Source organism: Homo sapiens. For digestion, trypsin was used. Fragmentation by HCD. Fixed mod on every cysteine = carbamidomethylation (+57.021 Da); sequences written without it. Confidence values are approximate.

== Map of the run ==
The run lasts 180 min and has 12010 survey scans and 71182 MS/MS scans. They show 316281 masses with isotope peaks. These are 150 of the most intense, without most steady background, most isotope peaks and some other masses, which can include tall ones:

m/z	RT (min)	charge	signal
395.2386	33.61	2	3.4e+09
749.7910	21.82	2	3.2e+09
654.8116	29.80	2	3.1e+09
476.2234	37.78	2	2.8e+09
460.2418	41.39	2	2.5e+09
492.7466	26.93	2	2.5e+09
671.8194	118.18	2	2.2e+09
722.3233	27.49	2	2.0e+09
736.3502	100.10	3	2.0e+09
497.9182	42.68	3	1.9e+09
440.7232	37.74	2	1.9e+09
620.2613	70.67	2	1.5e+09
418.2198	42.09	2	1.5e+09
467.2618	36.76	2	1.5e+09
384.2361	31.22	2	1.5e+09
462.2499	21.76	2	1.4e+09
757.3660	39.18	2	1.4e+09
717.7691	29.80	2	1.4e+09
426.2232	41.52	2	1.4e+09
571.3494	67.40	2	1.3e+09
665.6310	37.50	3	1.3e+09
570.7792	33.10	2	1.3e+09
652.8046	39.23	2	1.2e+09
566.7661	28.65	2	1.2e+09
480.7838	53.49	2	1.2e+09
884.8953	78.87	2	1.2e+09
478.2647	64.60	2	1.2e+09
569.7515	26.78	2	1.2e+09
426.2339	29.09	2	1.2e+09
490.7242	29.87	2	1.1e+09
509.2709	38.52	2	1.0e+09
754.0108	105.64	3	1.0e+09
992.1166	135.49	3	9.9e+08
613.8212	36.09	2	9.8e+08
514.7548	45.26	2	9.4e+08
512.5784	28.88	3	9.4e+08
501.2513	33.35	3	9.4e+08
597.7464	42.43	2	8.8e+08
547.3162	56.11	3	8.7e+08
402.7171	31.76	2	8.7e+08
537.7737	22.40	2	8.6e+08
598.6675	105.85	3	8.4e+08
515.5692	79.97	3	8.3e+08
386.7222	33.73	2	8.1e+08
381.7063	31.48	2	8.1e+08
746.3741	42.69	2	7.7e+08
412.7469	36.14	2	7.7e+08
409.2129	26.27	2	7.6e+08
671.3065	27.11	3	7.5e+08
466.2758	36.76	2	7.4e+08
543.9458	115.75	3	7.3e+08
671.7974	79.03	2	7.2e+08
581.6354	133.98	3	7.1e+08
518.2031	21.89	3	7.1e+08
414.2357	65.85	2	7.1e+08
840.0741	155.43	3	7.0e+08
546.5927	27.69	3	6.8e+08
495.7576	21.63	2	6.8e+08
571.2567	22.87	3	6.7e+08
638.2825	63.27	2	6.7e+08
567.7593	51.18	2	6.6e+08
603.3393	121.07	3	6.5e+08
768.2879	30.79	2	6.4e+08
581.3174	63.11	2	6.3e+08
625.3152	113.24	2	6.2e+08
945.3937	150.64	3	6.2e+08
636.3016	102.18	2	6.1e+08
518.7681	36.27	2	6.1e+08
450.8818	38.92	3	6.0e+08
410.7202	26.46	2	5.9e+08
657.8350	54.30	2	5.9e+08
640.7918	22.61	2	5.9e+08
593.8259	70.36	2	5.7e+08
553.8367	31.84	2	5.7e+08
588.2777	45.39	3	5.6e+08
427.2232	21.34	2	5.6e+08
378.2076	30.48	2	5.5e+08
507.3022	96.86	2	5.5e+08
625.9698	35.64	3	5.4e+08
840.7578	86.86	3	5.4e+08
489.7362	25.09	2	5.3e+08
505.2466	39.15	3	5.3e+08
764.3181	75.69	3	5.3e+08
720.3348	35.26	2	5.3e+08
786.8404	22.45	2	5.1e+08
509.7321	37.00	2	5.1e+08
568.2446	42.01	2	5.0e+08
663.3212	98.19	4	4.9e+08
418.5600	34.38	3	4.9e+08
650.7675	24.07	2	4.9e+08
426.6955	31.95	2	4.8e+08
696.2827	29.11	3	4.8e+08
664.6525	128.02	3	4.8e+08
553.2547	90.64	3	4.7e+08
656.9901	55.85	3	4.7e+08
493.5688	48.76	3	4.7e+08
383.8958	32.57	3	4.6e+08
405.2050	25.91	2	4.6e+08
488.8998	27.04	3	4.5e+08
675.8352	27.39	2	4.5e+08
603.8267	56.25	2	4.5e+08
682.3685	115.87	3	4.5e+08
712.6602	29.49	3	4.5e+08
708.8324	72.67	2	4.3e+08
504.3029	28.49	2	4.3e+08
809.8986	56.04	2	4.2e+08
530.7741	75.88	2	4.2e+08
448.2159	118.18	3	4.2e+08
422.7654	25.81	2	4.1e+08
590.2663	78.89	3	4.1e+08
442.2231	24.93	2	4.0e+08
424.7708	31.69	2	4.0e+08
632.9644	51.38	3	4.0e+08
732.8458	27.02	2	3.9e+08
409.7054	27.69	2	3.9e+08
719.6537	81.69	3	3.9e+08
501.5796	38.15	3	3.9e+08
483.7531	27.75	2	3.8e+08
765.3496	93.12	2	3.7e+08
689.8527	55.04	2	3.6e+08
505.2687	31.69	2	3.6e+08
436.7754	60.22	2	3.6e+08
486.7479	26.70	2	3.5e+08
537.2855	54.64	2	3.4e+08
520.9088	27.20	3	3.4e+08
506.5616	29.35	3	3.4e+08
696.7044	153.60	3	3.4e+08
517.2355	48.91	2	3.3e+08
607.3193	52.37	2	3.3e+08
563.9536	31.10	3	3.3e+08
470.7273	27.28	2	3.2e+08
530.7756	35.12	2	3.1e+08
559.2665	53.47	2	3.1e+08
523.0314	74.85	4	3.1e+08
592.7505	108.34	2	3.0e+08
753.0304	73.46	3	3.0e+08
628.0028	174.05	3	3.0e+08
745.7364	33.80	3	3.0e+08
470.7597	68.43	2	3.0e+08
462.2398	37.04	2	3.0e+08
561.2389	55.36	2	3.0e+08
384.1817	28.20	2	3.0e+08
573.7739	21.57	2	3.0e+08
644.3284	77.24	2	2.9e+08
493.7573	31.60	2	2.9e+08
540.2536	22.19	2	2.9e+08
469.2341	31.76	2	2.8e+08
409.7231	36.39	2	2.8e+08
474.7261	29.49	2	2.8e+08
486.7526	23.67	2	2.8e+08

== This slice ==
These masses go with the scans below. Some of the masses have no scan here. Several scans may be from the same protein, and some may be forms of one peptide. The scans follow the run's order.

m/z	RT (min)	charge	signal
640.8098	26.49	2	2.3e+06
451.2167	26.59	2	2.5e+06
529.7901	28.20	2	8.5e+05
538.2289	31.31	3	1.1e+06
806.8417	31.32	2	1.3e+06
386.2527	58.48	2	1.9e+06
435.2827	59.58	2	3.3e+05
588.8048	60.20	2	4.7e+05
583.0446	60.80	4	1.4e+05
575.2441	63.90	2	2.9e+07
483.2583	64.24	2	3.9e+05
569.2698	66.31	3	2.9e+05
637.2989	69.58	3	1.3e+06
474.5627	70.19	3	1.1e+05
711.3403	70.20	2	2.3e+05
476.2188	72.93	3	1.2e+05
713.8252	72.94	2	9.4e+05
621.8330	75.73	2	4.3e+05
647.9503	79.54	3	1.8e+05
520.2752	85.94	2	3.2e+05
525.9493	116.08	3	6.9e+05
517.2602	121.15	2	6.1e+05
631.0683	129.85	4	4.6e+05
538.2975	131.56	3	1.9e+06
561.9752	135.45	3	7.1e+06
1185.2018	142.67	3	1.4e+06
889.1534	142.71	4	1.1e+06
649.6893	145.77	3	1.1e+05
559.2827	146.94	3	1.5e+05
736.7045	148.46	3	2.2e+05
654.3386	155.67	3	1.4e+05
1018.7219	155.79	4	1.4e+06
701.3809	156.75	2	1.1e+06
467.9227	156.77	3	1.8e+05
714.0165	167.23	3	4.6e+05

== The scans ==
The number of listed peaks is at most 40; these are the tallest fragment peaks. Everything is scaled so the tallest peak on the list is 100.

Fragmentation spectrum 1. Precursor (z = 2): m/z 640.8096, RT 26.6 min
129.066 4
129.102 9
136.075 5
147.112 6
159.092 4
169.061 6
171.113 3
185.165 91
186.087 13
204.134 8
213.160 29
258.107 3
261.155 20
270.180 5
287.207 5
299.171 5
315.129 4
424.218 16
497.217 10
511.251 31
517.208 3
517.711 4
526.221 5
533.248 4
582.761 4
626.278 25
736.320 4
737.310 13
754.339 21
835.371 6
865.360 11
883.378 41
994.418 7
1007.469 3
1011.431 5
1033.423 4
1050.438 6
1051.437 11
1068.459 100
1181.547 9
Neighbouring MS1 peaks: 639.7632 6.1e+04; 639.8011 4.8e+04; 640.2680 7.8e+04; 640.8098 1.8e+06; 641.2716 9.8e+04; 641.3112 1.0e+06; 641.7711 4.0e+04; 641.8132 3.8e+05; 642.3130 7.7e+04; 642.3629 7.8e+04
Fragment matches:
147.11  y1 +K
204.13  y2 +G
261.16  y3 +G
424.22  y4 +Y
511.25  y5 +S
626.28  y6 +D
754.34  y7 +Q
883.38  y8 +E
1011.43  y9 +Q
1068.46  y10 +G
1181.55  y11 +L
213.16  b2 +VL
270.18  b3 +G
129.10  y1-H2O
736.32  y7-H2O
737.31  y7-NH3
865.36  y8-H2O
994.42  y9-NH3
497.22  y9-H2O^2
1051.44  y10-NH3
526.22  y10-NH3^2
582.76  y11-NH3^2
185.17  a2
171.11  int(LG)
186.09  int(GQ)
258.11  int(QE)
299.17  int(LGQ)
315.13  int(GQE)
136.08  Imm-Y
Match: VLGQEQDSYGGK (prob. 0.99)
Protein: Serum amyloid P-component (APCS, P02743)

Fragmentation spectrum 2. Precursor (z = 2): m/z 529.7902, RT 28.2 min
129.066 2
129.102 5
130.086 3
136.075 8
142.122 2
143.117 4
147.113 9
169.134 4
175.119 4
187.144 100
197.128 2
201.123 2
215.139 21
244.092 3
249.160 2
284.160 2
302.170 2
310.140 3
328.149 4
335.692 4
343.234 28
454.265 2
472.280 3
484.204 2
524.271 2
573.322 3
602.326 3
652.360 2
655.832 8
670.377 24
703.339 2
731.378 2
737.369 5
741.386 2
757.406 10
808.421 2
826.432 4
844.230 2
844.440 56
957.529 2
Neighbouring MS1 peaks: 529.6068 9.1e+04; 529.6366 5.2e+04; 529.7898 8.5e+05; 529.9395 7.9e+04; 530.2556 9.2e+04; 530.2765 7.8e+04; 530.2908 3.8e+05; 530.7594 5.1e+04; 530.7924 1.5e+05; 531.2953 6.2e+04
Fragment matches:
147.11  y1 +K
343.23  y3 +PV
472.28  y4 +E
573.32  y5 +T
670.38  y6 +P
335.69  y6^2
757.41  y7 +S
844.44  y8 +S
957.53  y9 +L
215.14  b2 +TL
302.17  b3 +S
129.10  y1-H2O
130.09  y1-NH3
454.27  y4-H2O
652.36  y6-H2O
826.43  y8-H2O
197.13  b2-H2O
284.16  b3-H2O
187.14  a2
201.12  int(LS)
310.14  int(PTE-H2O)
328.15  int(PTE)
524.27  int(PTEPV)
Match: TLSSPTEPVK (prob. 0.99)
Protein: Proteasome subunit beta type-10 (PSMB10, P40306)

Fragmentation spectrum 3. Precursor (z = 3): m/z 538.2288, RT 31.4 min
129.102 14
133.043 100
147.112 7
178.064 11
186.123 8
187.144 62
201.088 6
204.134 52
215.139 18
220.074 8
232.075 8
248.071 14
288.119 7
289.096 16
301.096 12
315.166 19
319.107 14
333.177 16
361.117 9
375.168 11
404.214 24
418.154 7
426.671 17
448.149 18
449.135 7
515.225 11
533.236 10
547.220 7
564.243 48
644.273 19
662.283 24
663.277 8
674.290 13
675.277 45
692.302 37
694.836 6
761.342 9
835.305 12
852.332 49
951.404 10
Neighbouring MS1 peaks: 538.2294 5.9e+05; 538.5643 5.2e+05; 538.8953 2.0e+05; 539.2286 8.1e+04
Fragment matches:
147.11  y1 +K
204.13  y2 +G
333.18  y3 +E
404.21  y4 +A
564.24  y5 +C
692.30  y6 +Q
852.33  y7 +C
426.67  y7^2
951.40  y8 +V
215.14  b2 +TL
375.17  b3 +C
533.24  b5 +SA
662.28  b6 +E
761.34  b7 +V
129.10  y1-H2O
186.12  y2-H2O
315.17  y3-H2O
547.22  y5-NH3
674.29  y6-H2O
675.28  y6-NH3
835.31  y7-NH3
418.15  y7-NH3^2
515.23  b5-H2O
644.27  b6-H2O
187.14  a2
201.09  int(AE)
220.07  int(CS-CO)
232.08  int(CA)
248.07  int(CS)
288.12  int(SAE)
289.10  int(CQ)
301.10  int(CSA-H2O)
319.11  int(CSA)
361.12  int(CAE)
448.15  int(CSAE)
133.04  Imm-C(cam)
Match: TLCSAEVCQCAEGK (prob. 0.99)
Protein: Complement C4-B (C4B, P0C0L5) (or a close relative)

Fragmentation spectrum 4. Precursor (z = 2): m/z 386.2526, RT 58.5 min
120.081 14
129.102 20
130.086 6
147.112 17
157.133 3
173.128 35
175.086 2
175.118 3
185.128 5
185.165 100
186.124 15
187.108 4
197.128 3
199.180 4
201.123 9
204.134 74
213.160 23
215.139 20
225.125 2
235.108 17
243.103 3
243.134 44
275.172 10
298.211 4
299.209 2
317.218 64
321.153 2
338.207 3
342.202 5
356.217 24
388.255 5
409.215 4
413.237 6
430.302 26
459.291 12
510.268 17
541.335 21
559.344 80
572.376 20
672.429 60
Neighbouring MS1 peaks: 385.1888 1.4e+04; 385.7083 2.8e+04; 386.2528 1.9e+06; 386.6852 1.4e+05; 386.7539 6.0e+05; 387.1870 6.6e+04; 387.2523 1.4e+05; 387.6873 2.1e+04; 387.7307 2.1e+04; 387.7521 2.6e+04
Fragment matches:
147.11  y1 +K
204.13  y2 +G
317.22  y3 +L
430.30  y4 +I
559.34  y5 +E
672.43  y6 +L
213.16  b2 +VL
342.20  b3 +E
129.10  y1-H2O
130.09  y1-NH3
186.12  y2-H2O
187.11  y2-NH3
299.21  y3-H2O
541.34  y5-H2O
185.17  a2
215.14  int(LE-CO)
225.13  int(LE-H2O)
243.13  int(LE)
338.21  int(LEI-H2O)
356.22  int(LEI)
413.24  int(EILG)
Match: VLEILGK (prob. 0.95)
Protein: Nicotinamide phosphoribosyltransferase (NAMPT, P43490)

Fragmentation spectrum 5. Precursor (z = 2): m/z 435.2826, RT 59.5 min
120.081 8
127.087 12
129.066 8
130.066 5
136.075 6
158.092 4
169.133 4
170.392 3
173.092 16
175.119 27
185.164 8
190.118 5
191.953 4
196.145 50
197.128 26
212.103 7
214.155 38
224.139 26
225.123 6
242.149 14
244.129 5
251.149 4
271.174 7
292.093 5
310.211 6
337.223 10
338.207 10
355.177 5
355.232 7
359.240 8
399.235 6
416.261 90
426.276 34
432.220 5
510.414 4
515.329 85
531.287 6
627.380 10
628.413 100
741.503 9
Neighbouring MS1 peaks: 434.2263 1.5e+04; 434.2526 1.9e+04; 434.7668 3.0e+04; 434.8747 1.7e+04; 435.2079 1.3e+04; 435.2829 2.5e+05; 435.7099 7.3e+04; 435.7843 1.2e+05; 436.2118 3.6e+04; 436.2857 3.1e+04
Fragment matches:
175.12  y1 +R
359.24  y3 +AL
416.26  y4 +G
515.33  y5 +V
628.41  y6 +L
741.50  y7 +L
242.15  b2 +QL
355.23  b3 +L
158.09  y1-NH3
271.17  y2-NH3
399.24  y4-NH3
224.14  b2-H2O
225.12  b2-NH3
337.22  b3-H2O
338.21  b3-NH3
214.16  a2
426.28  precursor-H2O^2
129.07  int(GA)
Match: QLLVGALR (prob. 0.99)
Protein: Monocyte differentiation antigen CD14 (CD14, P08571)

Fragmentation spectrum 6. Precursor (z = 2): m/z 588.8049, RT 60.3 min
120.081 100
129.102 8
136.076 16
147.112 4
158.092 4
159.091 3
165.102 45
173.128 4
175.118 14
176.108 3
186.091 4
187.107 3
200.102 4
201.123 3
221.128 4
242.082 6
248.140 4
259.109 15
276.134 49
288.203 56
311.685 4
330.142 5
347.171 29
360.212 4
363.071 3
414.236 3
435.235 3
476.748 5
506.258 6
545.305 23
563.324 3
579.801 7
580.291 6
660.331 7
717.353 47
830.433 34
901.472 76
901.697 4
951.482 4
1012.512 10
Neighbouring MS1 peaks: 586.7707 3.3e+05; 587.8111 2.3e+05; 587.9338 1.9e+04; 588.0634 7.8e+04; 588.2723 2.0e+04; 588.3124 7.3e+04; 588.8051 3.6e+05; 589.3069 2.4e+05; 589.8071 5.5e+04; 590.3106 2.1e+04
Fragment matches:
175.12  y1 +R
288.20  y2 +I
545.31  y5 +AAD
660.33  y6 +D
717.35  y7 +G
830.43  y8 +L
901.47  y9 +A
276.13  b2 +FQ
347.17  b3 +A
158.09  y1-NH3
1012.51  y10-NH3
259.11  b2-NH3
330.14  b3-NH3
248.14  a2
579.80  precursor-H2O^2
580.29  precursor-NH3^2
200.10  int(QA)
120.08  Imm-F
Match: FQALGDAADIR (prob. 0.99)
Protein: Metalloproteinase inhibitor 1 (TIMP1, P01033)

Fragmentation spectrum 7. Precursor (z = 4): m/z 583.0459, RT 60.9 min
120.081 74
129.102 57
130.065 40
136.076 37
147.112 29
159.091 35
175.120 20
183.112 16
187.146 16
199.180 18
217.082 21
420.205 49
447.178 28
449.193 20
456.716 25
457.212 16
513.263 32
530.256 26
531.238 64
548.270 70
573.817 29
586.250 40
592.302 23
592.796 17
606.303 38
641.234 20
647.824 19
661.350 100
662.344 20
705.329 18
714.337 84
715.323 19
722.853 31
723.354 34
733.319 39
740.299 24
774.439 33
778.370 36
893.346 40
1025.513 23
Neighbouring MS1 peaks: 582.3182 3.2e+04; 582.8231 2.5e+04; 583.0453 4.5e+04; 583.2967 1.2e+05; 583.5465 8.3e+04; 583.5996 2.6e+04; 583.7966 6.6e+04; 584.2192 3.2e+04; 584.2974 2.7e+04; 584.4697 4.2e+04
Fragment matches:
147.11  y1 +K
420.21  y4 +GSE
548.27  y5 +Q
661.35  y6 +L
774.44  y7 +L
456.72  b8^2
1025.51  b9 +L
513.26  b9^2
606.30  b10^2 +W
714.34  b12^2 +TD
778.37  b13^2 +Q
129.10  y1-H2O
530.26  y5-H2O
531.24  y5-NH3
647.82  b11-H2O^2
705.33  b12-H2O^2
217.08  int(TD)
159.09  Imm-W
Match: KLQSGTHCLWTDQLLQGSEK (prob. 0.90)
Protein: Metalloproteinase inhibitor 1 (TIMP1, P01033)

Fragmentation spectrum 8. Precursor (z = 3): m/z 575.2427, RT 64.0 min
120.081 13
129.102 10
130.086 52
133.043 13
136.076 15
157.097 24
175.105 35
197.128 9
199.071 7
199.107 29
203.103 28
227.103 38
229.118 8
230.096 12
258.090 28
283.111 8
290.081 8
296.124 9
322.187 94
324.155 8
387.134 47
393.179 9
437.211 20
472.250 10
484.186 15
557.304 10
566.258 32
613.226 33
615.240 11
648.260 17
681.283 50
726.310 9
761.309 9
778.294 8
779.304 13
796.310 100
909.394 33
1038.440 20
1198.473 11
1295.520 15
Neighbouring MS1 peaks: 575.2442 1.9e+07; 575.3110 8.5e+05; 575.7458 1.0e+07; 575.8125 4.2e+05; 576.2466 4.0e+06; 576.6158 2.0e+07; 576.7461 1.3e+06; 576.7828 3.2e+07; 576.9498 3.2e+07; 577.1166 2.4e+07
Fragment matches:
322.19  y2 +FR
437.21  y3 +D
566.26  y4 +E
681.28  y5 +D
796.31  y6 +D
909.39  y7 +L
1038.44  y8 +E
1198.47  y9 +C
1295.52  y10 +P
648.26  y10^2
761.31  y12^2 +PE
203.10  b2 +TT
778.29  y6-H2O
175.11  a2
199.11  int(TP)
227.10  int(PE)
229.12  int(LD)
230.10  int(PC-CO)
258.09  int(PC)
290.08  int(CE)
324.16  int(PEP)
387.13  int(EPC)
484.19  int(PEPC)
613.23  int(PEPCE)
615.24  int(PCELD)
726.31  int(PEPCEL)
120.08  Imm-F
133.04  Imm-C(cam)
Match: TTPEPCELDDEDFR (prob. 0.99)
Protein: Monocyte differentiation antigen CD14 (CD14, P08571)

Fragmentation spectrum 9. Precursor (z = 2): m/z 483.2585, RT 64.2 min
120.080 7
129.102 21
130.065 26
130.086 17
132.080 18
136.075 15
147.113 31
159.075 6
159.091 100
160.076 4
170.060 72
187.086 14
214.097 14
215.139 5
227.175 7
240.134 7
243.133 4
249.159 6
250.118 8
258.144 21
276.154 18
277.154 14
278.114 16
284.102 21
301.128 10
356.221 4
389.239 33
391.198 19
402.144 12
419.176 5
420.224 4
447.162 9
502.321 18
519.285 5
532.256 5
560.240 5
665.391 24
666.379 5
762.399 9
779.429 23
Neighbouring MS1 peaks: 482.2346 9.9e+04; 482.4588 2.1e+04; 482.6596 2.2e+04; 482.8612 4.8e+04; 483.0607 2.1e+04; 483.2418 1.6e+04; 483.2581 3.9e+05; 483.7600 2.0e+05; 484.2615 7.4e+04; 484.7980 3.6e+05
Fragment matches:
147.11  y1 +K
276.15  y2 +E
389.24  y3 +L
502.32  y4 +I
665.39  y5 +Y
779.43  y6 +N
301.13  b2 +WN
129.10  y1-H2O
130.09  y1-NH3
258.14  y2-H2O
762.40  y6-NH3
284.10  b2-NH3
447.16  b3-NH3
560.24  b4-NH3
215.14  int(LE-CO)
227.18  int(IL)
243.13  int(LE)
249.16  int(YI-CO)
250.12  int(NY-CO)
277.15  int(YI)
278.11  int(NY)
391.20  int(NYI)
136.08  Imm-Y
159.09  Imm-W
Match: WNYILEK (prob. 0.99)
Protein: Nicotinamide phosphoribosyltransferase (NAMPT, P43490)

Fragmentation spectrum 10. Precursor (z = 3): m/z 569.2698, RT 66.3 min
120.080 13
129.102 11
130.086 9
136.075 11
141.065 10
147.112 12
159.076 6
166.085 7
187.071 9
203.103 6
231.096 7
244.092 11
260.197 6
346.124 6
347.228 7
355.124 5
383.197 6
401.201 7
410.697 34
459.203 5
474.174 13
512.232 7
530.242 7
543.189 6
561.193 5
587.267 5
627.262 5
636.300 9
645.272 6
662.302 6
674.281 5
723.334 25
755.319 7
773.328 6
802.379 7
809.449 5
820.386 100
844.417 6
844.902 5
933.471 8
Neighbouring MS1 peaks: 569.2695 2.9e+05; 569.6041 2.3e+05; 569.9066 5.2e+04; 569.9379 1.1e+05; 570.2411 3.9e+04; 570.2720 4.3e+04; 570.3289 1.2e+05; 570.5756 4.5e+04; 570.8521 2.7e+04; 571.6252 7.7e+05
Fragment matches:
147.11  y1 +K
260.20  y2 +L
347.23  y3 +S
636.30  y5 +CE
723.33  y6 +S
820.39  y7 +P
410.70  y7^2
933.47  y8 +L
187.07  b2 +AD
401.20  b4 +LT
530.24  b5 +E
645.27  b6 +D
773.33  b7 +Q
129.10  y1-H2O
130.09  y1-NH3
802.38  y7-H2O
383.20  b4-H2O
512.23  b5-H2O
627.26  b6-H2O
755.32  b7-H2O
159.08  a2
203.10  int(TE-CO)
231.10  int(TE)
244.09  int(DQ)
346.12  int(TED)
561.19  int(PSCES)
674.28  int(PSCESL)
Match: ADLTEDQLPSCESLK (prob. 0.99)
Protein: Phosphoglycerate mutase 1 (PGAM1, P18669)

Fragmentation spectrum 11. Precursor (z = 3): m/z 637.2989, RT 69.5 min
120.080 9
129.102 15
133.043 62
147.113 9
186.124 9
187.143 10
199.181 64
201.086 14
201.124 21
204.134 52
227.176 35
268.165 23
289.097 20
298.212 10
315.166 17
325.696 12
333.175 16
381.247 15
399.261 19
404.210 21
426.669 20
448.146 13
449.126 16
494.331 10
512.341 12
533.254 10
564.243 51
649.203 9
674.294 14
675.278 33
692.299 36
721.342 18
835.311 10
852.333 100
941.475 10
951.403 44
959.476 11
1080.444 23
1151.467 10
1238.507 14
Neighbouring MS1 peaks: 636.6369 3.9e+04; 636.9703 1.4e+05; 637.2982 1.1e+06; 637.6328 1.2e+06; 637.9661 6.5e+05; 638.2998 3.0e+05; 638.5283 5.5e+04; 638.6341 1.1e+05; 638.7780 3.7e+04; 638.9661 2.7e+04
Relative to scan 3, the neutral mass is about 297.21 Da heavier. Recurring here: that scan's y2, y3, y4, y5, y6, y7, y7^2 and y8. Moved by the same mass: that scan's b2 to 512.34 (b5 here), b6 to 959.48 (b9 here).
Fragment matches:
147.11  y1 +K
204.13  y2 +G
333.18  y3 +E
404.21  y4 +A
564.24  y5 +C
692.30  y6 +Q
852.33  y7 +C
426.67  y7^2
951.40  y8 +V
1080.44  y9 +E
1151.47  y10 +A
1238.51  y11 +S
227.18  b2 +LL
298.21  b3 +A
399.26  b4 +T
512.34  b5 +L
959.48  b9
129.10  y1-H2O
186.12  y2-H2O
315.17  y3-H2O
674.29  y6-H2O
675.28  y6-NH3
835.31  y7-NH3
381.25  b4-H2O
494.33  b5-H2O
941.48  b9-H2O
199.18  a2
201.09  int(AE)
289.10  int(CQ)
448.15  int(CSAE)
449.13  int(CQC)
133.04  Imm-C(cam)
Match: LLATLCSAEVCQCAEGK (prob. 0.99)
Protein: Complement C4-B (C4B, P0C0L5) (or a close relative)

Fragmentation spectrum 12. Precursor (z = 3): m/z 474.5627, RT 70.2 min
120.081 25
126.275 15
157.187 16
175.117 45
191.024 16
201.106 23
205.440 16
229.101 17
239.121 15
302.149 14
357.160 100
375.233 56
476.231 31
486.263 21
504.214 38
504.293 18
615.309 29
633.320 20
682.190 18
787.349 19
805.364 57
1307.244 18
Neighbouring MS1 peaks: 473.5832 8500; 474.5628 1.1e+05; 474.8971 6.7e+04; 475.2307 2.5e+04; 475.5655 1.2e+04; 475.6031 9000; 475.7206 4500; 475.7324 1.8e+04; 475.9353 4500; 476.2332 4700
Fragment matches:
175.12  y1 +R
375.23  y3 +TV
633.32  y5 +EE
805.36  y7 +GD
229.10  b2 +PM
357.16  b3 +Q
486.26  y4-H2O
615.31  y5-H2O
787.35  y7-H2O
201.11  a2
120.08  Imm-F
Match: PMQFLGDEETVR (prob. 0.99)
Protein: Phosphoglycerate mutase 1 (PGAM1, P18669) (or a close relative)

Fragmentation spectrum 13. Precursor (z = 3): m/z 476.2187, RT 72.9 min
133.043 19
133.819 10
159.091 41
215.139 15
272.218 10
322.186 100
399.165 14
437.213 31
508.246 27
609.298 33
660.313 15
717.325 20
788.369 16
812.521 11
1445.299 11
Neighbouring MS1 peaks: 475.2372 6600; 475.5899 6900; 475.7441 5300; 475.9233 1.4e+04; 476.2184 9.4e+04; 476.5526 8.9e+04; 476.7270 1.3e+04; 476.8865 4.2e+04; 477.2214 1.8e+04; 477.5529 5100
Fragment matches:
322.19  y2 +FR
437.21  y3 +D
508.25  y4 +A
609.30  y5 +T
399.17  b3-H2O
133.04  Imm-C(cam)
159.09  Imm-W
Match: WTELAGCTADFR (prob. 0.90)
Protein: Vesicular integral-membrane protein VIP36 (LMAN2, Q12907)

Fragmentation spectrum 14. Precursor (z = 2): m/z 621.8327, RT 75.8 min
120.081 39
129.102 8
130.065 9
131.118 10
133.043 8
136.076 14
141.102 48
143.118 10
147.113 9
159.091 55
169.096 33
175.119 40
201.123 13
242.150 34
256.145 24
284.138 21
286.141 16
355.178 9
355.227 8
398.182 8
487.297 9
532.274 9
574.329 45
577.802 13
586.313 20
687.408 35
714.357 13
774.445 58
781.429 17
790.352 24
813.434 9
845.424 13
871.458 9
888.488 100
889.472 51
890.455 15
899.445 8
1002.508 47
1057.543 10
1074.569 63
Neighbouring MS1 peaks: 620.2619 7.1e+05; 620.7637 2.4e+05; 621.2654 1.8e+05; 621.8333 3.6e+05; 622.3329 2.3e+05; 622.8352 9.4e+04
Fragment matches:
175.12  y1 +R
487.30  y4 +LAQ
574.33  y5 +S
687.41  y6 +L
774.45  y7 +S
888.49  y8 +N
1074.57  y9 +W
586.31  y10^2 +P
169.10  b2 +AP
355.18  b3 +W
871.46  y8-NH3
1057.54  y9-NH3
577.80  y10-NH3^2
141.10  a2
201.12  int(SL)
256.15  int(PW-CO)
284.14  int(PW)
398.18  int(PWN)
159.09  Imm-W
Match: APWNSLSLAQR (prob. 0.99)
Protein: Metalloproteinase inhibitor 1 (TIMP1, P01033)

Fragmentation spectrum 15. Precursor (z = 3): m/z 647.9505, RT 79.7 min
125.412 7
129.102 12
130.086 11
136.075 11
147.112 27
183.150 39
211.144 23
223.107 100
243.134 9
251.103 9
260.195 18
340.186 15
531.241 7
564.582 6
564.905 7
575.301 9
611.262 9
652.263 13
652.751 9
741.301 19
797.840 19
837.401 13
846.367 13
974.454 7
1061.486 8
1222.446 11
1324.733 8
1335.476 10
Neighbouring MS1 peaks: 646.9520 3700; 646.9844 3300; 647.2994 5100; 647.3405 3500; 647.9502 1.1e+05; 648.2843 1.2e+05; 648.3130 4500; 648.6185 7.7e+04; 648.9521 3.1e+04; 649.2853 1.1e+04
Fragment matches:
147.11  y1 +K
260.20  y2 +I
575.30  y5 +ADE
837.40  y7 +FD
974.45  y8 +H
1061.49  y9 +S
531.24  y9^2
611.26  y10^2 +C
741.30  y12^2 +EM
797.84  y13^2 +L
846.37  y14^2 +P
564.58  y14^3
251.10  b2 +SY
129.10  y1-H2O
130.09  y1-NH3
223.11  a2
183.15  int(PL-CO)
211.14  int(PL)
243.13  int(LE)
340.19  int(PLE)
136.08  Imm-Y
Match: SYPLEMCSHFDADEIK (prob. 0.99)
Protein: Calcineurin subunit B type 1 (PPP3R1, P63098)

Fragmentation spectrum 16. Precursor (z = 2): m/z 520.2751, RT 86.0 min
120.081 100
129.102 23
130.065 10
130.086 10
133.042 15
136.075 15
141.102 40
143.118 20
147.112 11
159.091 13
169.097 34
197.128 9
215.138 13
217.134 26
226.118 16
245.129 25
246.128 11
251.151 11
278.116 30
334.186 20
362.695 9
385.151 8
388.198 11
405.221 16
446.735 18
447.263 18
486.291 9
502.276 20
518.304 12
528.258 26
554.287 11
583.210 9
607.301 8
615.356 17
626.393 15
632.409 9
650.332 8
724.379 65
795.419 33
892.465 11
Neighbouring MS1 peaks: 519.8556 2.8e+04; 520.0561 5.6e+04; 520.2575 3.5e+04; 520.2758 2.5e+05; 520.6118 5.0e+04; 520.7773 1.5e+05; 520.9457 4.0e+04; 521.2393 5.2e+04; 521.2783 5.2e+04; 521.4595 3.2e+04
Fragment matches:
278.12  y2 +CV
528.26  y4 +HI
724.38  y6 +PV
362.70  y6^2
795.42  y7 +A
892.47  y8 +P
446.74  y8^2
245.13  b2 +FP
217.13  a2
141.10  int(PA-CO)
169.10  int(PA)
197.13  int(PV)
251.15  int(HI)
334.19  int(PVH)
405.22  int(APVH)
502.28  int(PAPVH)
607.30  int(PVHIC)
615.36  int(PAPVHI)
120.08  Imm-F
133.04  Imm-C(cam)
Match: FPAPVHICV (prob. 0.98)
Protein: Serum amyloid P-component (APCS, P02743)

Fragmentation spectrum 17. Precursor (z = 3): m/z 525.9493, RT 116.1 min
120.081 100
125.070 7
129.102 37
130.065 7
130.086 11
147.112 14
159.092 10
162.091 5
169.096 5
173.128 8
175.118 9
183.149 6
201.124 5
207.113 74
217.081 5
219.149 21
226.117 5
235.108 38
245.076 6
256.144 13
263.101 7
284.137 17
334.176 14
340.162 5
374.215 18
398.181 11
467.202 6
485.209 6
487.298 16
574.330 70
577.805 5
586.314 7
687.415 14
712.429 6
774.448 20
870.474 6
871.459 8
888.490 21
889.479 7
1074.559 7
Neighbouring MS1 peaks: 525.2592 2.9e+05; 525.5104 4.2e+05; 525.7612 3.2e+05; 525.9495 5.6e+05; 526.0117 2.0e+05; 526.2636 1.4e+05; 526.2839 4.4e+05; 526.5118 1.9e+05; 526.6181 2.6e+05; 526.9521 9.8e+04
Relative to scan 14, this peptide measures about 333.18 Da heavier. Recurring here: that scan's y1, y4, y5, y6, y7, y8, y9 and y10^2.
Fragment matches:
175.12  y1 +R
374.22  y3 +AQ
487.30  y4 +L
574.33  y5 +S
687.42  y6 +L
774.45  y7 +S
888.49  y8 +N
1074.56  y9 +W
586.31  y10^2 +P
235.11  b2 +SF
334.18  b3 +V
870.47  y8-H2O
871.46  y8-NH3
577.81  y10-NH3^2
207.11  a2
169.10  int(AP)
173.13  int(SL-CO)
201.12  int(SL)
256.14  int(PW-CO)
284.14  int(PW)
398.18  int(PWN)
120.08  Imm-F
159.09  Imm-W
Match: SFVAPWNSLSLAQR (prob. 0.99)
Protein: Metalloproteinase inhibitor 1 (TIMP1, P01033)

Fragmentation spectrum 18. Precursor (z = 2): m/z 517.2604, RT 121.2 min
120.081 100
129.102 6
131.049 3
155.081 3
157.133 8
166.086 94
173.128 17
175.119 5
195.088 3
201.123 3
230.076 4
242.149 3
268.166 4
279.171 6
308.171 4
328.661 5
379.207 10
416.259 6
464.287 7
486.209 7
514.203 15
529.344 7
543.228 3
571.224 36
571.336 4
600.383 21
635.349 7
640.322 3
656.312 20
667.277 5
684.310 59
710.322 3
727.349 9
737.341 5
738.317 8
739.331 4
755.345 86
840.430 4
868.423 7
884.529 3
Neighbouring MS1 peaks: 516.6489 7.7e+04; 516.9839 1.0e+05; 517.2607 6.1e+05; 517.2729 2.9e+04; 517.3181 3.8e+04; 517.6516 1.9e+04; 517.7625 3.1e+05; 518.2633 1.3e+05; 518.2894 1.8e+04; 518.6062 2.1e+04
Fragment matches:
166.09  y1 +F
279.17  y2 +I
230.08  b2 +DN
514.20  b4 +FH
571.22  b5 +G
684.31  b6 +L
755.35  b7 +A
868.42  b8 +I
667.28  b6-NH3
737.34  b7-H2O
738.32  b7-NH3
486.21  a4
543.23  a5
656.31  a6
727.35  a7
840.43  a8
195.09  int(HG)
242.15  int(GLA)
308.17  int(HGL)
379.21  int(HGLA)
120.08  Imm-F
Match: DNFHGLAIF (prob. 0.99)
Protein: Vesicular integral-membrane protein VIP36 (LMAN2, Q12907)

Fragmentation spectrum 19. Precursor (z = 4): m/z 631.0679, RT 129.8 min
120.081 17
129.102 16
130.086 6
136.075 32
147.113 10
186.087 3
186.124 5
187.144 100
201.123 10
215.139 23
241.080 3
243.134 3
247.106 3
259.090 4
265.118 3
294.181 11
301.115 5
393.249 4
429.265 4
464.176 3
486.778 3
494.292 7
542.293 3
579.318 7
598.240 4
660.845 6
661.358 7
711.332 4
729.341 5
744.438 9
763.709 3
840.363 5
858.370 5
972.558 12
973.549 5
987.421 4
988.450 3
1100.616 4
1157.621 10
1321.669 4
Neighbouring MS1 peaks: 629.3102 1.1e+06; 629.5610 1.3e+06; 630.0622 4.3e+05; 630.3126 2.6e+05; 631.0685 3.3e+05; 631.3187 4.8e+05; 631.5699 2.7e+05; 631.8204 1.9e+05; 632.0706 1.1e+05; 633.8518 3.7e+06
Fragment matches:
147.11  y1 +K
294.18  y2 +F
393.25  y3 +V
494.29  y4 +T
744.44  y6 +LH
429.27  y7^2 +L
972.56  y8 +D
486.78  y8^2
1100.62  y9 +Q
1157.62  y10 +G
579.32  y10^2
660.85  y11^2 +Y
215.14  b2 +TL
129.10  y1-H2O
130.09  y1-NH3
542.29  y9-NH3^2
187.14  a2
186.09  int(GQ)
186.12  int(GK)
201.12  int(TV)
241.08  int(EE-H2O)
243.13  int(LE)
259.09  int(EE)
301.12  int(GQD)
464.18  int(YGQD)
120.08  Imm-F
136.08  Imm-Y
Match: TLEEGKGDLEEYGQDLLHTVFK (prob. 0.99)
Protein: Nicotinamide phosphoribosyltransferase (NAMPT, P43490)

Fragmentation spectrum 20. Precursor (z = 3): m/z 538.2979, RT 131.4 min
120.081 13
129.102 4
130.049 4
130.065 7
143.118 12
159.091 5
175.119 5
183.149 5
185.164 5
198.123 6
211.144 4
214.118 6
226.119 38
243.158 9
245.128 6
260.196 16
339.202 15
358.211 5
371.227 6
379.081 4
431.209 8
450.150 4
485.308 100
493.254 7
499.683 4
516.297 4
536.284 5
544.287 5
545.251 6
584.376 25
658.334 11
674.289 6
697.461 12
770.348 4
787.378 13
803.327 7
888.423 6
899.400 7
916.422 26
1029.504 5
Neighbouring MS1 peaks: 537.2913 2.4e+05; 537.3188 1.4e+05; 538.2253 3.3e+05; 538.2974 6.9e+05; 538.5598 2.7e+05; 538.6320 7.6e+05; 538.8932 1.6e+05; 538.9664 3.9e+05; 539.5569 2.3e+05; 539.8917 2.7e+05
Fragment matches:
260.20  y2 +IK
485.31  y4 +PQ
243.16  y4^2
584.38  y5 +V
697.46  y6 +I
211.14  b2 +LP
358.21  b3 +F
544.29  b4 +W
658.33  b5 +N
787.38  b6 +E
916.42  b7 +E
1029.50  b8 +I
129.10  y1-H2O
371.23  y3-NH3
770.35  b6-NH3
899.40  b7-NH3
183.15  a2
516.30  a4
888.42  a7
198.12  int(PQ-CO)
226.12  int(PQ)
245.13  int(PF)
339.20  int(PQI)
431.21  int(PFW)
545.25  int(PFWN)
674.29  int(PFWNE)
120.08  Imm-F
159.09  Imm-W
Match: LPFWNEEIVPQIK (prob. 0.98)
Protein: Phosphoglycerate mutase 1 (PGAM1, P18669) (or a close relative)

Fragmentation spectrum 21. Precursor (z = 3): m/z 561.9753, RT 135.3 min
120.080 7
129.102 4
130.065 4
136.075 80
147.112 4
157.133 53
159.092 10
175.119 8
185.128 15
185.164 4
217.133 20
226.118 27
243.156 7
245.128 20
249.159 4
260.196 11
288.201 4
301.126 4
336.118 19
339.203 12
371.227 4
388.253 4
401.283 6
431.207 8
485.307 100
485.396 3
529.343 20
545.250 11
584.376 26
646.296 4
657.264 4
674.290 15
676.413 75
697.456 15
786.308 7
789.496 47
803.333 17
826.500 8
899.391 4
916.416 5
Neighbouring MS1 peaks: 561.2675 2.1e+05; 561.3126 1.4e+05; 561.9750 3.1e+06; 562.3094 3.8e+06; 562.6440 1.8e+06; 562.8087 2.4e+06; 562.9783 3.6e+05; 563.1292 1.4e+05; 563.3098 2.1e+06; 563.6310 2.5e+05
Against scan 20, the neutral mass is about 71.03 Da heavier. The peaks in common include that scan's y2, y4, y4^2, y5 and y6.
Fragment matches:
147.11  y1 +K
260.20  y2 +I
388.25  y3 +Q
485.31  y4 +P
243.16  y4^2
584.38  y5 +V
697.46  y6 +I
826.50  y7 +E
185.13  b2 +AL
129.10  y1-H2O
371.23  y3-NH3
157.13  a2
339.20  int(PQI)
431.21  int(PFW)
545.25  int(PFWN)
674.29  int(PFWNE)
803.33  int(PFWNEE)
120.08  Imm-F
159.09  Imm-W
Match: ALPFWNEEIVPQIK (prob. 0.99)
Protein: Phosphoglycerate mutase 1 (PGAM1, P18669) (or a close relative)
Looks chimeric with: DGYLFQLLR (2+, m/z 562.81): y1 175.12, y2 288.20, b3 336.12, y3 401.28, y4 529.34, y5 676.41, y6 789.50

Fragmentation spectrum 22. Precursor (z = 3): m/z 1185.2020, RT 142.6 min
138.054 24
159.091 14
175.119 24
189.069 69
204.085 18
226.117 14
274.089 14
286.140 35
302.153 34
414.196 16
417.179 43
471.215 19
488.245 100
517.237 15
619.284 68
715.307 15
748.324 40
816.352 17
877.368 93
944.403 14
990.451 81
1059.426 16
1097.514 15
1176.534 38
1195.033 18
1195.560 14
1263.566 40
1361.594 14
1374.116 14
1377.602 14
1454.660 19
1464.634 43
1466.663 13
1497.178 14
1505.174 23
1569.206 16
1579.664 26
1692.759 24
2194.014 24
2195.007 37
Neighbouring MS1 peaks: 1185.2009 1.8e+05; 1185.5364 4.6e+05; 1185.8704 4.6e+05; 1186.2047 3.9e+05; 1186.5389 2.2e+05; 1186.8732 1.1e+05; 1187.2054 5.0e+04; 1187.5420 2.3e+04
Fragment matches:
175.12  y1 +R
488.25  y4 +PSE
619.28  y5 +M
748.32  y6 +E
877.37  y7 +E
990.45  y8 +I
1176.53  y9 +W
1263.57  y10 +S
1377.60  y11 +N
1464.63  y12 +S
1579.66  y13 +D
1692.76  y14 +L
2194.01  y18
1097.51  y18^2
1454.66  y24^2
1505.17  y25^2 +T
1569.21  y27^2 +GA
189.07  b2 +MG
302.15  b3 +L
417.18  b4 +D
471.22  y4-NH3
226.12  int(PQ)
286.14  int(GLD)
159.09  Imm-W
2195.01  y18+i
Match: MGLDGATYDLEGHPQYLLDSNSWIEEMPSER (prob. 0.99)
Protein: Complement C4-B (C4B, P0C0L5) (or a close relative)

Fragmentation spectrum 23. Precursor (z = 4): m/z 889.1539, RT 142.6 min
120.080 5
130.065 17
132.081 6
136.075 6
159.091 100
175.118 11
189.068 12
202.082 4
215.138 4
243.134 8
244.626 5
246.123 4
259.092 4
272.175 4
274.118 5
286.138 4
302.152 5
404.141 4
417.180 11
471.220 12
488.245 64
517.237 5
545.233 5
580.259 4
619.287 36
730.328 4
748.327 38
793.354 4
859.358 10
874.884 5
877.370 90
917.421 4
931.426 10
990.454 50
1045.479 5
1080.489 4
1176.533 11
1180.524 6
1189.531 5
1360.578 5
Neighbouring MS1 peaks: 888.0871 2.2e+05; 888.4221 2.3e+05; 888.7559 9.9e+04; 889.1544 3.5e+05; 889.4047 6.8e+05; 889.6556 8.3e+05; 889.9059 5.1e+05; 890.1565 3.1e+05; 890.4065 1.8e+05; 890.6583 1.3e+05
Same neutral mass as scan 22, in a different charge state and at about the same time. The peaks in common include scan 22's b4, y1, y4, y5, y6, y7, y8 and y9.
Fragment matches:
175.12  y1 +R
488.25  y4 +PSE
244.63  y4^2
619.29  y5 +M
748.33  y6 +E
877.37  y7 +E
990.45  y8 +I
1176.53  y9 +W
189.07  b2 +MG
302.15  b3 +L
417.18  b4 +D
545.23  b6 +GA
1360.58  b13
793.35  b15^2 +PQ
874.88  b16^2 +Y
931.43  b17^2 +L
1045.48  b19^2 +LD
1189.53  b22^2 +SNS
471.22  y4-NH3
859.36  y7-H2O
580.26  y9-NH3^2
1080.49  b20-NH3^2
1180.52  b22-H2O^2
202.08  int(SN)
215.14  int(LE-CO)
243.13  int(LE)
246.12  int(SW-CO)
259.09  int(EE)
274.12  int(SW)
286.14  int(GLD)
404.14  int(DSNS)
136.08  Imm-Y
159.09  Imm-W
Match: MGLDGATYDLEGHPQYLLDSNSWIEEMPSER (prob. 0.99)
Protein: Complement C4-B (C4B, P0C0L5) (or a close relative)

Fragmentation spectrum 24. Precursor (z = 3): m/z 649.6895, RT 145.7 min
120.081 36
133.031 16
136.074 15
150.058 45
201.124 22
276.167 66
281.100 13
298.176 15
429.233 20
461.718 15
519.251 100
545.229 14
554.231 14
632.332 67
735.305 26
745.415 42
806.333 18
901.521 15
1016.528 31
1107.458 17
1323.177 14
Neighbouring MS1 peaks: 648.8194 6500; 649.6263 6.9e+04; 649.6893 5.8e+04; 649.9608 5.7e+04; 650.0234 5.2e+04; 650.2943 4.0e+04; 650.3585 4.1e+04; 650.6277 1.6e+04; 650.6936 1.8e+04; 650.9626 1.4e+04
Fragment matches:
276.17  y2 +TR
519.25  y5 +GAD
632.33  y6 +L
745.42  y7 +I
901.52  y9 +GV
1016.53  y10 +D
298.18  b3-H2O
120.08  Imm-F
Match: TTIAGLVFQDGVILGADTR (prob. 0.90)
Protein: Proteasome subunit beta type-10 (PSMB10, P40306)

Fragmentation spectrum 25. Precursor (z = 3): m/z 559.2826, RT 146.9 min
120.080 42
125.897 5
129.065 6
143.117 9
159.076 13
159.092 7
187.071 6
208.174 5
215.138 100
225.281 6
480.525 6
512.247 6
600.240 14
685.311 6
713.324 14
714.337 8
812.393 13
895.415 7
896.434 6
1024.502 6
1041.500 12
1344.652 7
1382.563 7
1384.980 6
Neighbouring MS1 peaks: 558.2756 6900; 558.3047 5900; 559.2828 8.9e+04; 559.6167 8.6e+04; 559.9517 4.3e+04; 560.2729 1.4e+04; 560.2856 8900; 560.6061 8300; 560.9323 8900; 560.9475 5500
Fragment matches:
215.14  y2 +PV
187.07  b2 +DA
600.24  b5 +FEH
713.32  b6 +I
812.39  b7 +V
1041.50  b9 +TQ
512.25  b9-H2O^2
159.08  a2
120.08  Imm-F
Match: DAFEHIVTQFSSVPV (prob. 0.90)
Protein: Nicotinamide phosphoribosyltransferase (NAMPT, P43490)

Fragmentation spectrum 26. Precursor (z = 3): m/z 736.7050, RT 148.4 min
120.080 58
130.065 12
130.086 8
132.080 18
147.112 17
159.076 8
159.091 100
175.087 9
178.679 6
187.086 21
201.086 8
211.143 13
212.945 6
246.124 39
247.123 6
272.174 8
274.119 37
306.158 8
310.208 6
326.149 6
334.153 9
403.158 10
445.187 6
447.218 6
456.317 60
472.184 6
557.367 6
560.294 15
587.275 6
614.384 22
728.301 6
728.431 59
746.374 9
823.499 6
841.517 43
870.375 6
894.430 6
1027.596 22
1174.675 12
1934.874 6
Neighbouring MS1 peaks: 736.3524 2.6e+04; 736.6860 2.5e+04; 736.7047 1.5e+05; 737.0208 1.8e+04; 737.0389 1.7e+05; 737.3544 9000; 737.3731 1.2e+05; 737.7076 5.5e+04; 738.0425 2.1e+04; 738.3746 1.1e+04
Fragment matches:
147.11  y1 +K
456.32  y4 +PLV
557.37  y5 +T
614.38  y6 +G
728.43  y7 +N
841.52  y8 +I
1027.60  y9 +W
1174.68  y10 +F
274.12  b2 +SW
403.16  b3 +E
130.09  y1-NH3
823.50  y8-H2O
472.18  b4-H2O
246.12  a2
159.08  int(GT)
201.09  int(AE)
211.14  int(PL)
306.16  int(FW-CO)
334.15  int(FW)
120.08  Imm-F
159.09  Imm-W
Match: SWESSSGIAEFWINGTPLVK (prob. 0.99)
Protein: Serum amyloid P-component (APCS, P02743)

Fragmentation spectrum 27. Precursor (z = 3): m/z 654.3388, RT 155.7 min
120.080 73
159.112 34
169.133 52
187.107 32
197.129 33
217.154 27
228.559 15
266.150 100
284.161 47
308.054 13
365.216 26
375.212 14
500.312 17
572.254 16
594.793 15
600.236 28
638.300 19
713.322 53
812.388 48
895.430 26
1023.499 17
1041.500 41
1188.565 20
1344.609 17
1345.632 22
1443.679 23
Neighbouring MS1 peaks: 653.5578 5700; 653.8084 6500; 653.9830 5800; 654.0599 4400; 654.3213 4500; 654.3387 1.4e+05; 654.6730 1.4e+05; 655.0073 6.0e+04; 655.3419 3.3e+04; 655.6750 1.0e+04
Against scan 25, the neutral mass is about 285.17 Da heavier. Recurring here: that scan's b5, b6, b7 and b9. Shifted by that mass: scan 25's y2 to 500.31 (y5 here).
Fragment matches:
217.15  y2 +VV
500.31  y5 +PVS
600.24  b5
713.32  b6 +I
812.39  b7 +V
1041.50  b9 +TQ
1188.57  b10 +F
594.79  b10^2
638.30  b11^2 +S
895.43  b8-H2O
1023.50  b9-H2O
1344.61  b12-H2O
1443.68  b13-H2O
159.11  int(SV-CO)
169.13  int(VP-CO)
187.11  int(SV)
197.13  int(VP)
266.15  int(SVP-H2O)
284.16  int(SVP)
120.08  Imm-F
Match: DAFEHIVTQFSSVPVSVV (prob. 0.90)
Protein: Nicotinamide phosphoribosyltransferase (NAMPT, P43490)

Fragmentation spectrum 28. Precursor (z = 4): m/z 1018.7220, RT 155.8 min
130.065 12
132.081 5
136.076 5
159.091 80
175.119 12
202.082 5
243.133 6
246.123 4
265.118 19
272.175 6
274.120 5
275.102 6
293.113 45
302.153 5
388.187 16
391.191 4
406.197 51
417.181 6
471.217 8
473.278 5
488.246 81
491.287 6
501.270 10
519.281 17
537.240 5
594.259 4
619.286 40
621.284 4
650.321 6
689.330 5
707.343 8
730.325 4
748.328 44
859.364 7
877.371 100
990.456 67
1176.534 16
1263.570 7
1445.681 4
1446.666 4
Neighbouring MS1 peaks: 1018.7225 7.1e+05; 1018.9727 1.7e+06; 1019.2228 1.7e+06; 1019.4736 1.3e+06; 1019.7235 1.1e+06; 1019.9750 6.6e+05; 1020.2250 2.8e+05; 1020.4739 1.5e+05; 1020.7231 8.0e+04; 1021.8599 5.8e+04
Against scan 23, the neutral mass is about 518.27 Da heavier. Shared peaks include scan 23's y1, y4, y5, y6, y7, y8 and y9. Moved by the same mass: scan 23's b2 to 707.34 (b6 here).
Fragment matches:
175.12  y1 +R
391.19  y3 +SE
488.25  y4 +P
619.29  y5 +M
748.33  y6 +E
877.37  y7 +E
990.46  y8 +I
1176.53  y9 +W
1263.57  y10 +S
293.11  b2 +EY
406.20  b3 +L
519.28  b4 +I
650.32  b5 +M
707.34  b6 +G
471.22  y4-NH3
730.33  y6-H2O
859.36  y7-H2O
275.10  b2-H2O
388.19  b3-H2O
501.27  b4-H2O
689.33  b6-H2O
265.12  a2
491.29  a4
202.08  int(SN)
243.13  int(LE)
246.12  int(SW-CO)
274.12  int(SW)
302.15  int(IMG)
417.18  int(MGLD)
136.08  Imm-Y
159.09  Imm-W
Match: EYLIMGLDGATYDLEGHPQYLLDSNSWIEEMPSER (prob. 0.90)
Protein: Complement C4-B (C4B, P0C0L5) (or a close relative)

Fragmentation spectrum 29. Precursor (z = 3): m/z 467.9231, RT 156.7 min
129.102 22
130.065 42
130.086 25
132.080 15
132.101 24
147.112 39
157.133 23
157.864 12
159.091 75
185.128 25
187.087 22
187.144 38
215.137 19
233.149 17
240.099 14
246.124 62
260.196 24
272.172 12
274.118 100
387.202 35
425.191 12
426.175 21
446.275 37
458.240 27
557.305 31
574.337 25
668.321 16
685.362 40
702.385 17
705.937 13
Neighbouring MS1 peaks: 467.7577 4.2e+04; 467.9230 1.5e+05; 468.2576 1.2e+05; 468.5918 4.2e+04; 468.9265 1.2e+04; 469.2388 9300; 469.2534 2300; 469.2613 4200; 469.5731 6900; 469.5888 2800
Fragment matches:
147.11  y1 +K
260.20  y2 +L
446.28  y3 +W
574.34  y4 +Q
702.39  y5 +Q
274.12  b2 +SW
387.20  b3 +L
458.24  b4 +A
129.10  y1-H2O
130.09  y1-NH3
557.31  y4-NH3
685.36  y5-NH3
246.12  a2
157.13  int(LA-CO)
185.13  int(LA)
159.09  Imm-W
Match: SWLAELQQWLK (prob. 0.99)
Protein: Monocyte differentiation antigen CD14 (CD14, P08571)

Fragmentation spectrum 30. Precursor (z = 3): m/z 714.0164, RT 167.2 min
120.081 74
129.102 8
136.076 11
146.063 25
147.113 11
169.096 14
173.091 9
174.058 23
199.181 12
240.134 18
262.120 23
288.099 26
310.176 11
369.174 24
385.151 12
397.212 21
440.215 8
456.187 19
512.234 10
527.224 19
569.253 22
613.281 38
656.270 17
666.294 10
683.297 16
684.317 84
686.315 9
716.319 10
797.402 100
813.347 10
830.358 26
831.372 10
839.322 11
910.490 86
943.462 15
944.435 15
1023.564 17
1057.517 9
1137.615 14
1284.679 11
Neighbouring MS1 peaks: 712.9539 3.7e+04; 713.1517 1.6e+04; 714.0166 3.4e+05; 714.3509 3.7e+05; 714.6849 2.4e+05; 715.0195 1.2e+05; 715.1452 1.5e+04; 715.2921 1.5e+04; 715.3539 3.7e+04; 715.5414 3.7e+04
Fragment matches:
147.11  y1 +K
310.18  y2 +Y
397.21  y3 +S
512.23  y4 +D
613.28  y5 +T
684.32  y6 +A
797.40  y7 +L
910.49  y8 +L
1023.56  y9 +I
1137.62  y10 +N
1284.68  y11 +F
174.06  b1 +[Acetyl]-M
288.10  b2 +N
385.15  b3 +P
456.19  b4 +A
527.22  b5 +A
656.27  b6 +E
129.10  y1-H2O
839.32  b8-NH3
146.06  a1
169.10  int(PA)
173.09  int(AT)
240.13  int(PAA)
262.12  int(FN)
369.17  int(PAAE)
440.22  int(PAAEA)
569.25  int(PAAEAE)
120.08  Imm-F
136.08  Imm-Y
Match: [Acetyl]-MNPAAEAEFNILLATDSYK (prob. 0.99)
Protein: Nicotinamide phosphoribosyltransferase (NAMPT, P43490)

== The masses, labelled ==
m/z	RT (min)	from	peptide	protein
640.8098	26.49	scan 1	VLGQEQDSYGGK	APCS
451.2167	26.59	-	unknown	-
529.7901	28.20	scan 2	TLSSPTEPVK	PSMB10
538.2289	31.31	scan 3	TLCSAEVCQCAEGK	C4B (or a close relative)
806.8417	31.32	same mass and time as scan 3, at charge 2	TLCSAEVCQCAEGK	C4B (or a close relative)
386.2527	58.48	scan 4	VLEILGK	NAMPT
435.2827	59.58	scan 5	QLLVGALR	CD14
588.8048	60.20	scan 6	FQALGDAADIR	TIMP1
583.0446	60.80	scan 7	KLQSGTHCLWTDQLLQGSEK	TIMP1
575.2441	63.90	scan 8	TTPEPCELDDEDFR	CD14
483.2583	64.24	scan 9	WNYILEK	NAMPT
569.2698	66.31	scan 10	ADLTEDQLPSCESLK	PGAM1
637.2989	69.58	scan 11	LLATLCSAEVCQCAEGK	C4B (or a close relative)
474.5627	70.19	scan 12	PMQFLGDEETVR	PGAM1 (or a close relative)
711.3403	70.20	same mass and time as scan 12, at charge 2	PMQFLGDEETVR	PGAM1 (or a close relative)
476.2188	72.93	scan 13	WTELAGCTADFR	LMAN2
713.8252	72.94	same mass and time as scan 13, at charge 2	WTELAGCTADFR	LMAN2
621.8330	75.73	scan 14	APWNSLSLAQR	TIMP1
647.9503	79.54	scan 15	SYPLEMCSHFDADEIK	PPP3R1
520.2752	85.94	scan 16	FPAPVHICV	APCS
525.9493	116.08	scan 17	SFVAPWNSLSLAQR	TIMP1
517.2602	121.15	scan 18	DNFHGLAIF	LMAN2
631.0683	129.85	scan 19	TLEEGKGDLEEYGQDLLHTVFK	NAMPT
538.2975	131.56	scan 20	LPFWNEEIVPQIK	PGAM1 (or a close relative)
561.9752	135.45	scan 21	ALPFWNEEIVPQIK	PGAM1 (or a close relative)
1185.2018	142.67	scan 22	MGLDGATYDLEGHPQYLLDSNSWIEEMPSER	C4B (or a close relative)
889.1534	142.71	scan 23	MGLDGATYDLEGHPQYLLDSNSWIEEMPSER	C4B (or a close relative)
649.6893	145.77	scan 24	TTIAGLVFQDGVILGADTR	PSMB10
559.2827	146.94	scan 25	DAFEHIVTQFSSVPV	NAMPT
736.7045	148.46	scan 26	SWESSSGIAEFWINGTPLVK	APCS
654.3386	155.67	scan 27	DAFEHIVTQFSSVPVSVV	NAMPT
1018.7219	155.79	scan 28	EYLIMGLDGATYDLEGHPQYLLDSNSWIEEMPSER	C4B (or a close relative)
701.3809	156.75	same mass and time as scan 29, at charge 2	SWLAELQQWLK	CD14
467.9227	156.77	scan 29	SWLAELQQWLK	CD14
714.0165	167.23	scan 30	[Acetyl]-MNPAAEAEFNILLATDSYK	NAMPT

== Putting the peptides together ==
- Scans 1, 16 and 26: 3 peptides of Serum amyloid P-component (APCS, P02743). These scans cover residues 107-135 and 151-162 of its 223 residues.
- Scans 2 and 24: 2 peptides of Proteasome subunit beta type-10 (PSMB10, P40306). These scans cover residues 40-58 and 227-236 of its 273 residues.
- Scans 3, 11, 22, 23 and 28: 4 peptides of Complement C4-B (C4B, P0C0L5). These scans cover residues 1578-1594 and 1682-1716 of its 1744 residues. Each could also come from a close relative.
- Scans 4, 9, 19, 25, 27 and 30: 6 peptides of Nicotinamide phosphoribosyltransferase (NAMPT, P43490). These scans cover residues 1-19, 101-107, 260-277, 324-330 and 442-463 of its 491 residues.
- Scans 5, 8 and 29: 3 peptides of Monocyte differentiation antigen CD14 (CD14, P08571). These scans cover residues 20-33, 104-111 and 159-169 of its 375 residues.
- Scans 6, 7, 14 and 17: 4 peptides of Metalloproteinase inhibitor 1 (TIMP1, P01033). These scans cover residues 72-82, 123-136 and 161-180 of its 207 residues.
- Scans 10, 12, 20 and 21: 4 peptides of Phosphoglycerate mutase 1 (PGAM1, P18669). These scans cover residues 143-157, 163-176 and 229-240 of its 254 residues. 3 of the peptides could also come from a close relative.
- Scans 13 and 18: 2 peptides of Vesicular integral-membrane protein VIP36 (LMAN2, Q12907). These scans cover residues 152-160 and 196-207 of its 356 residues.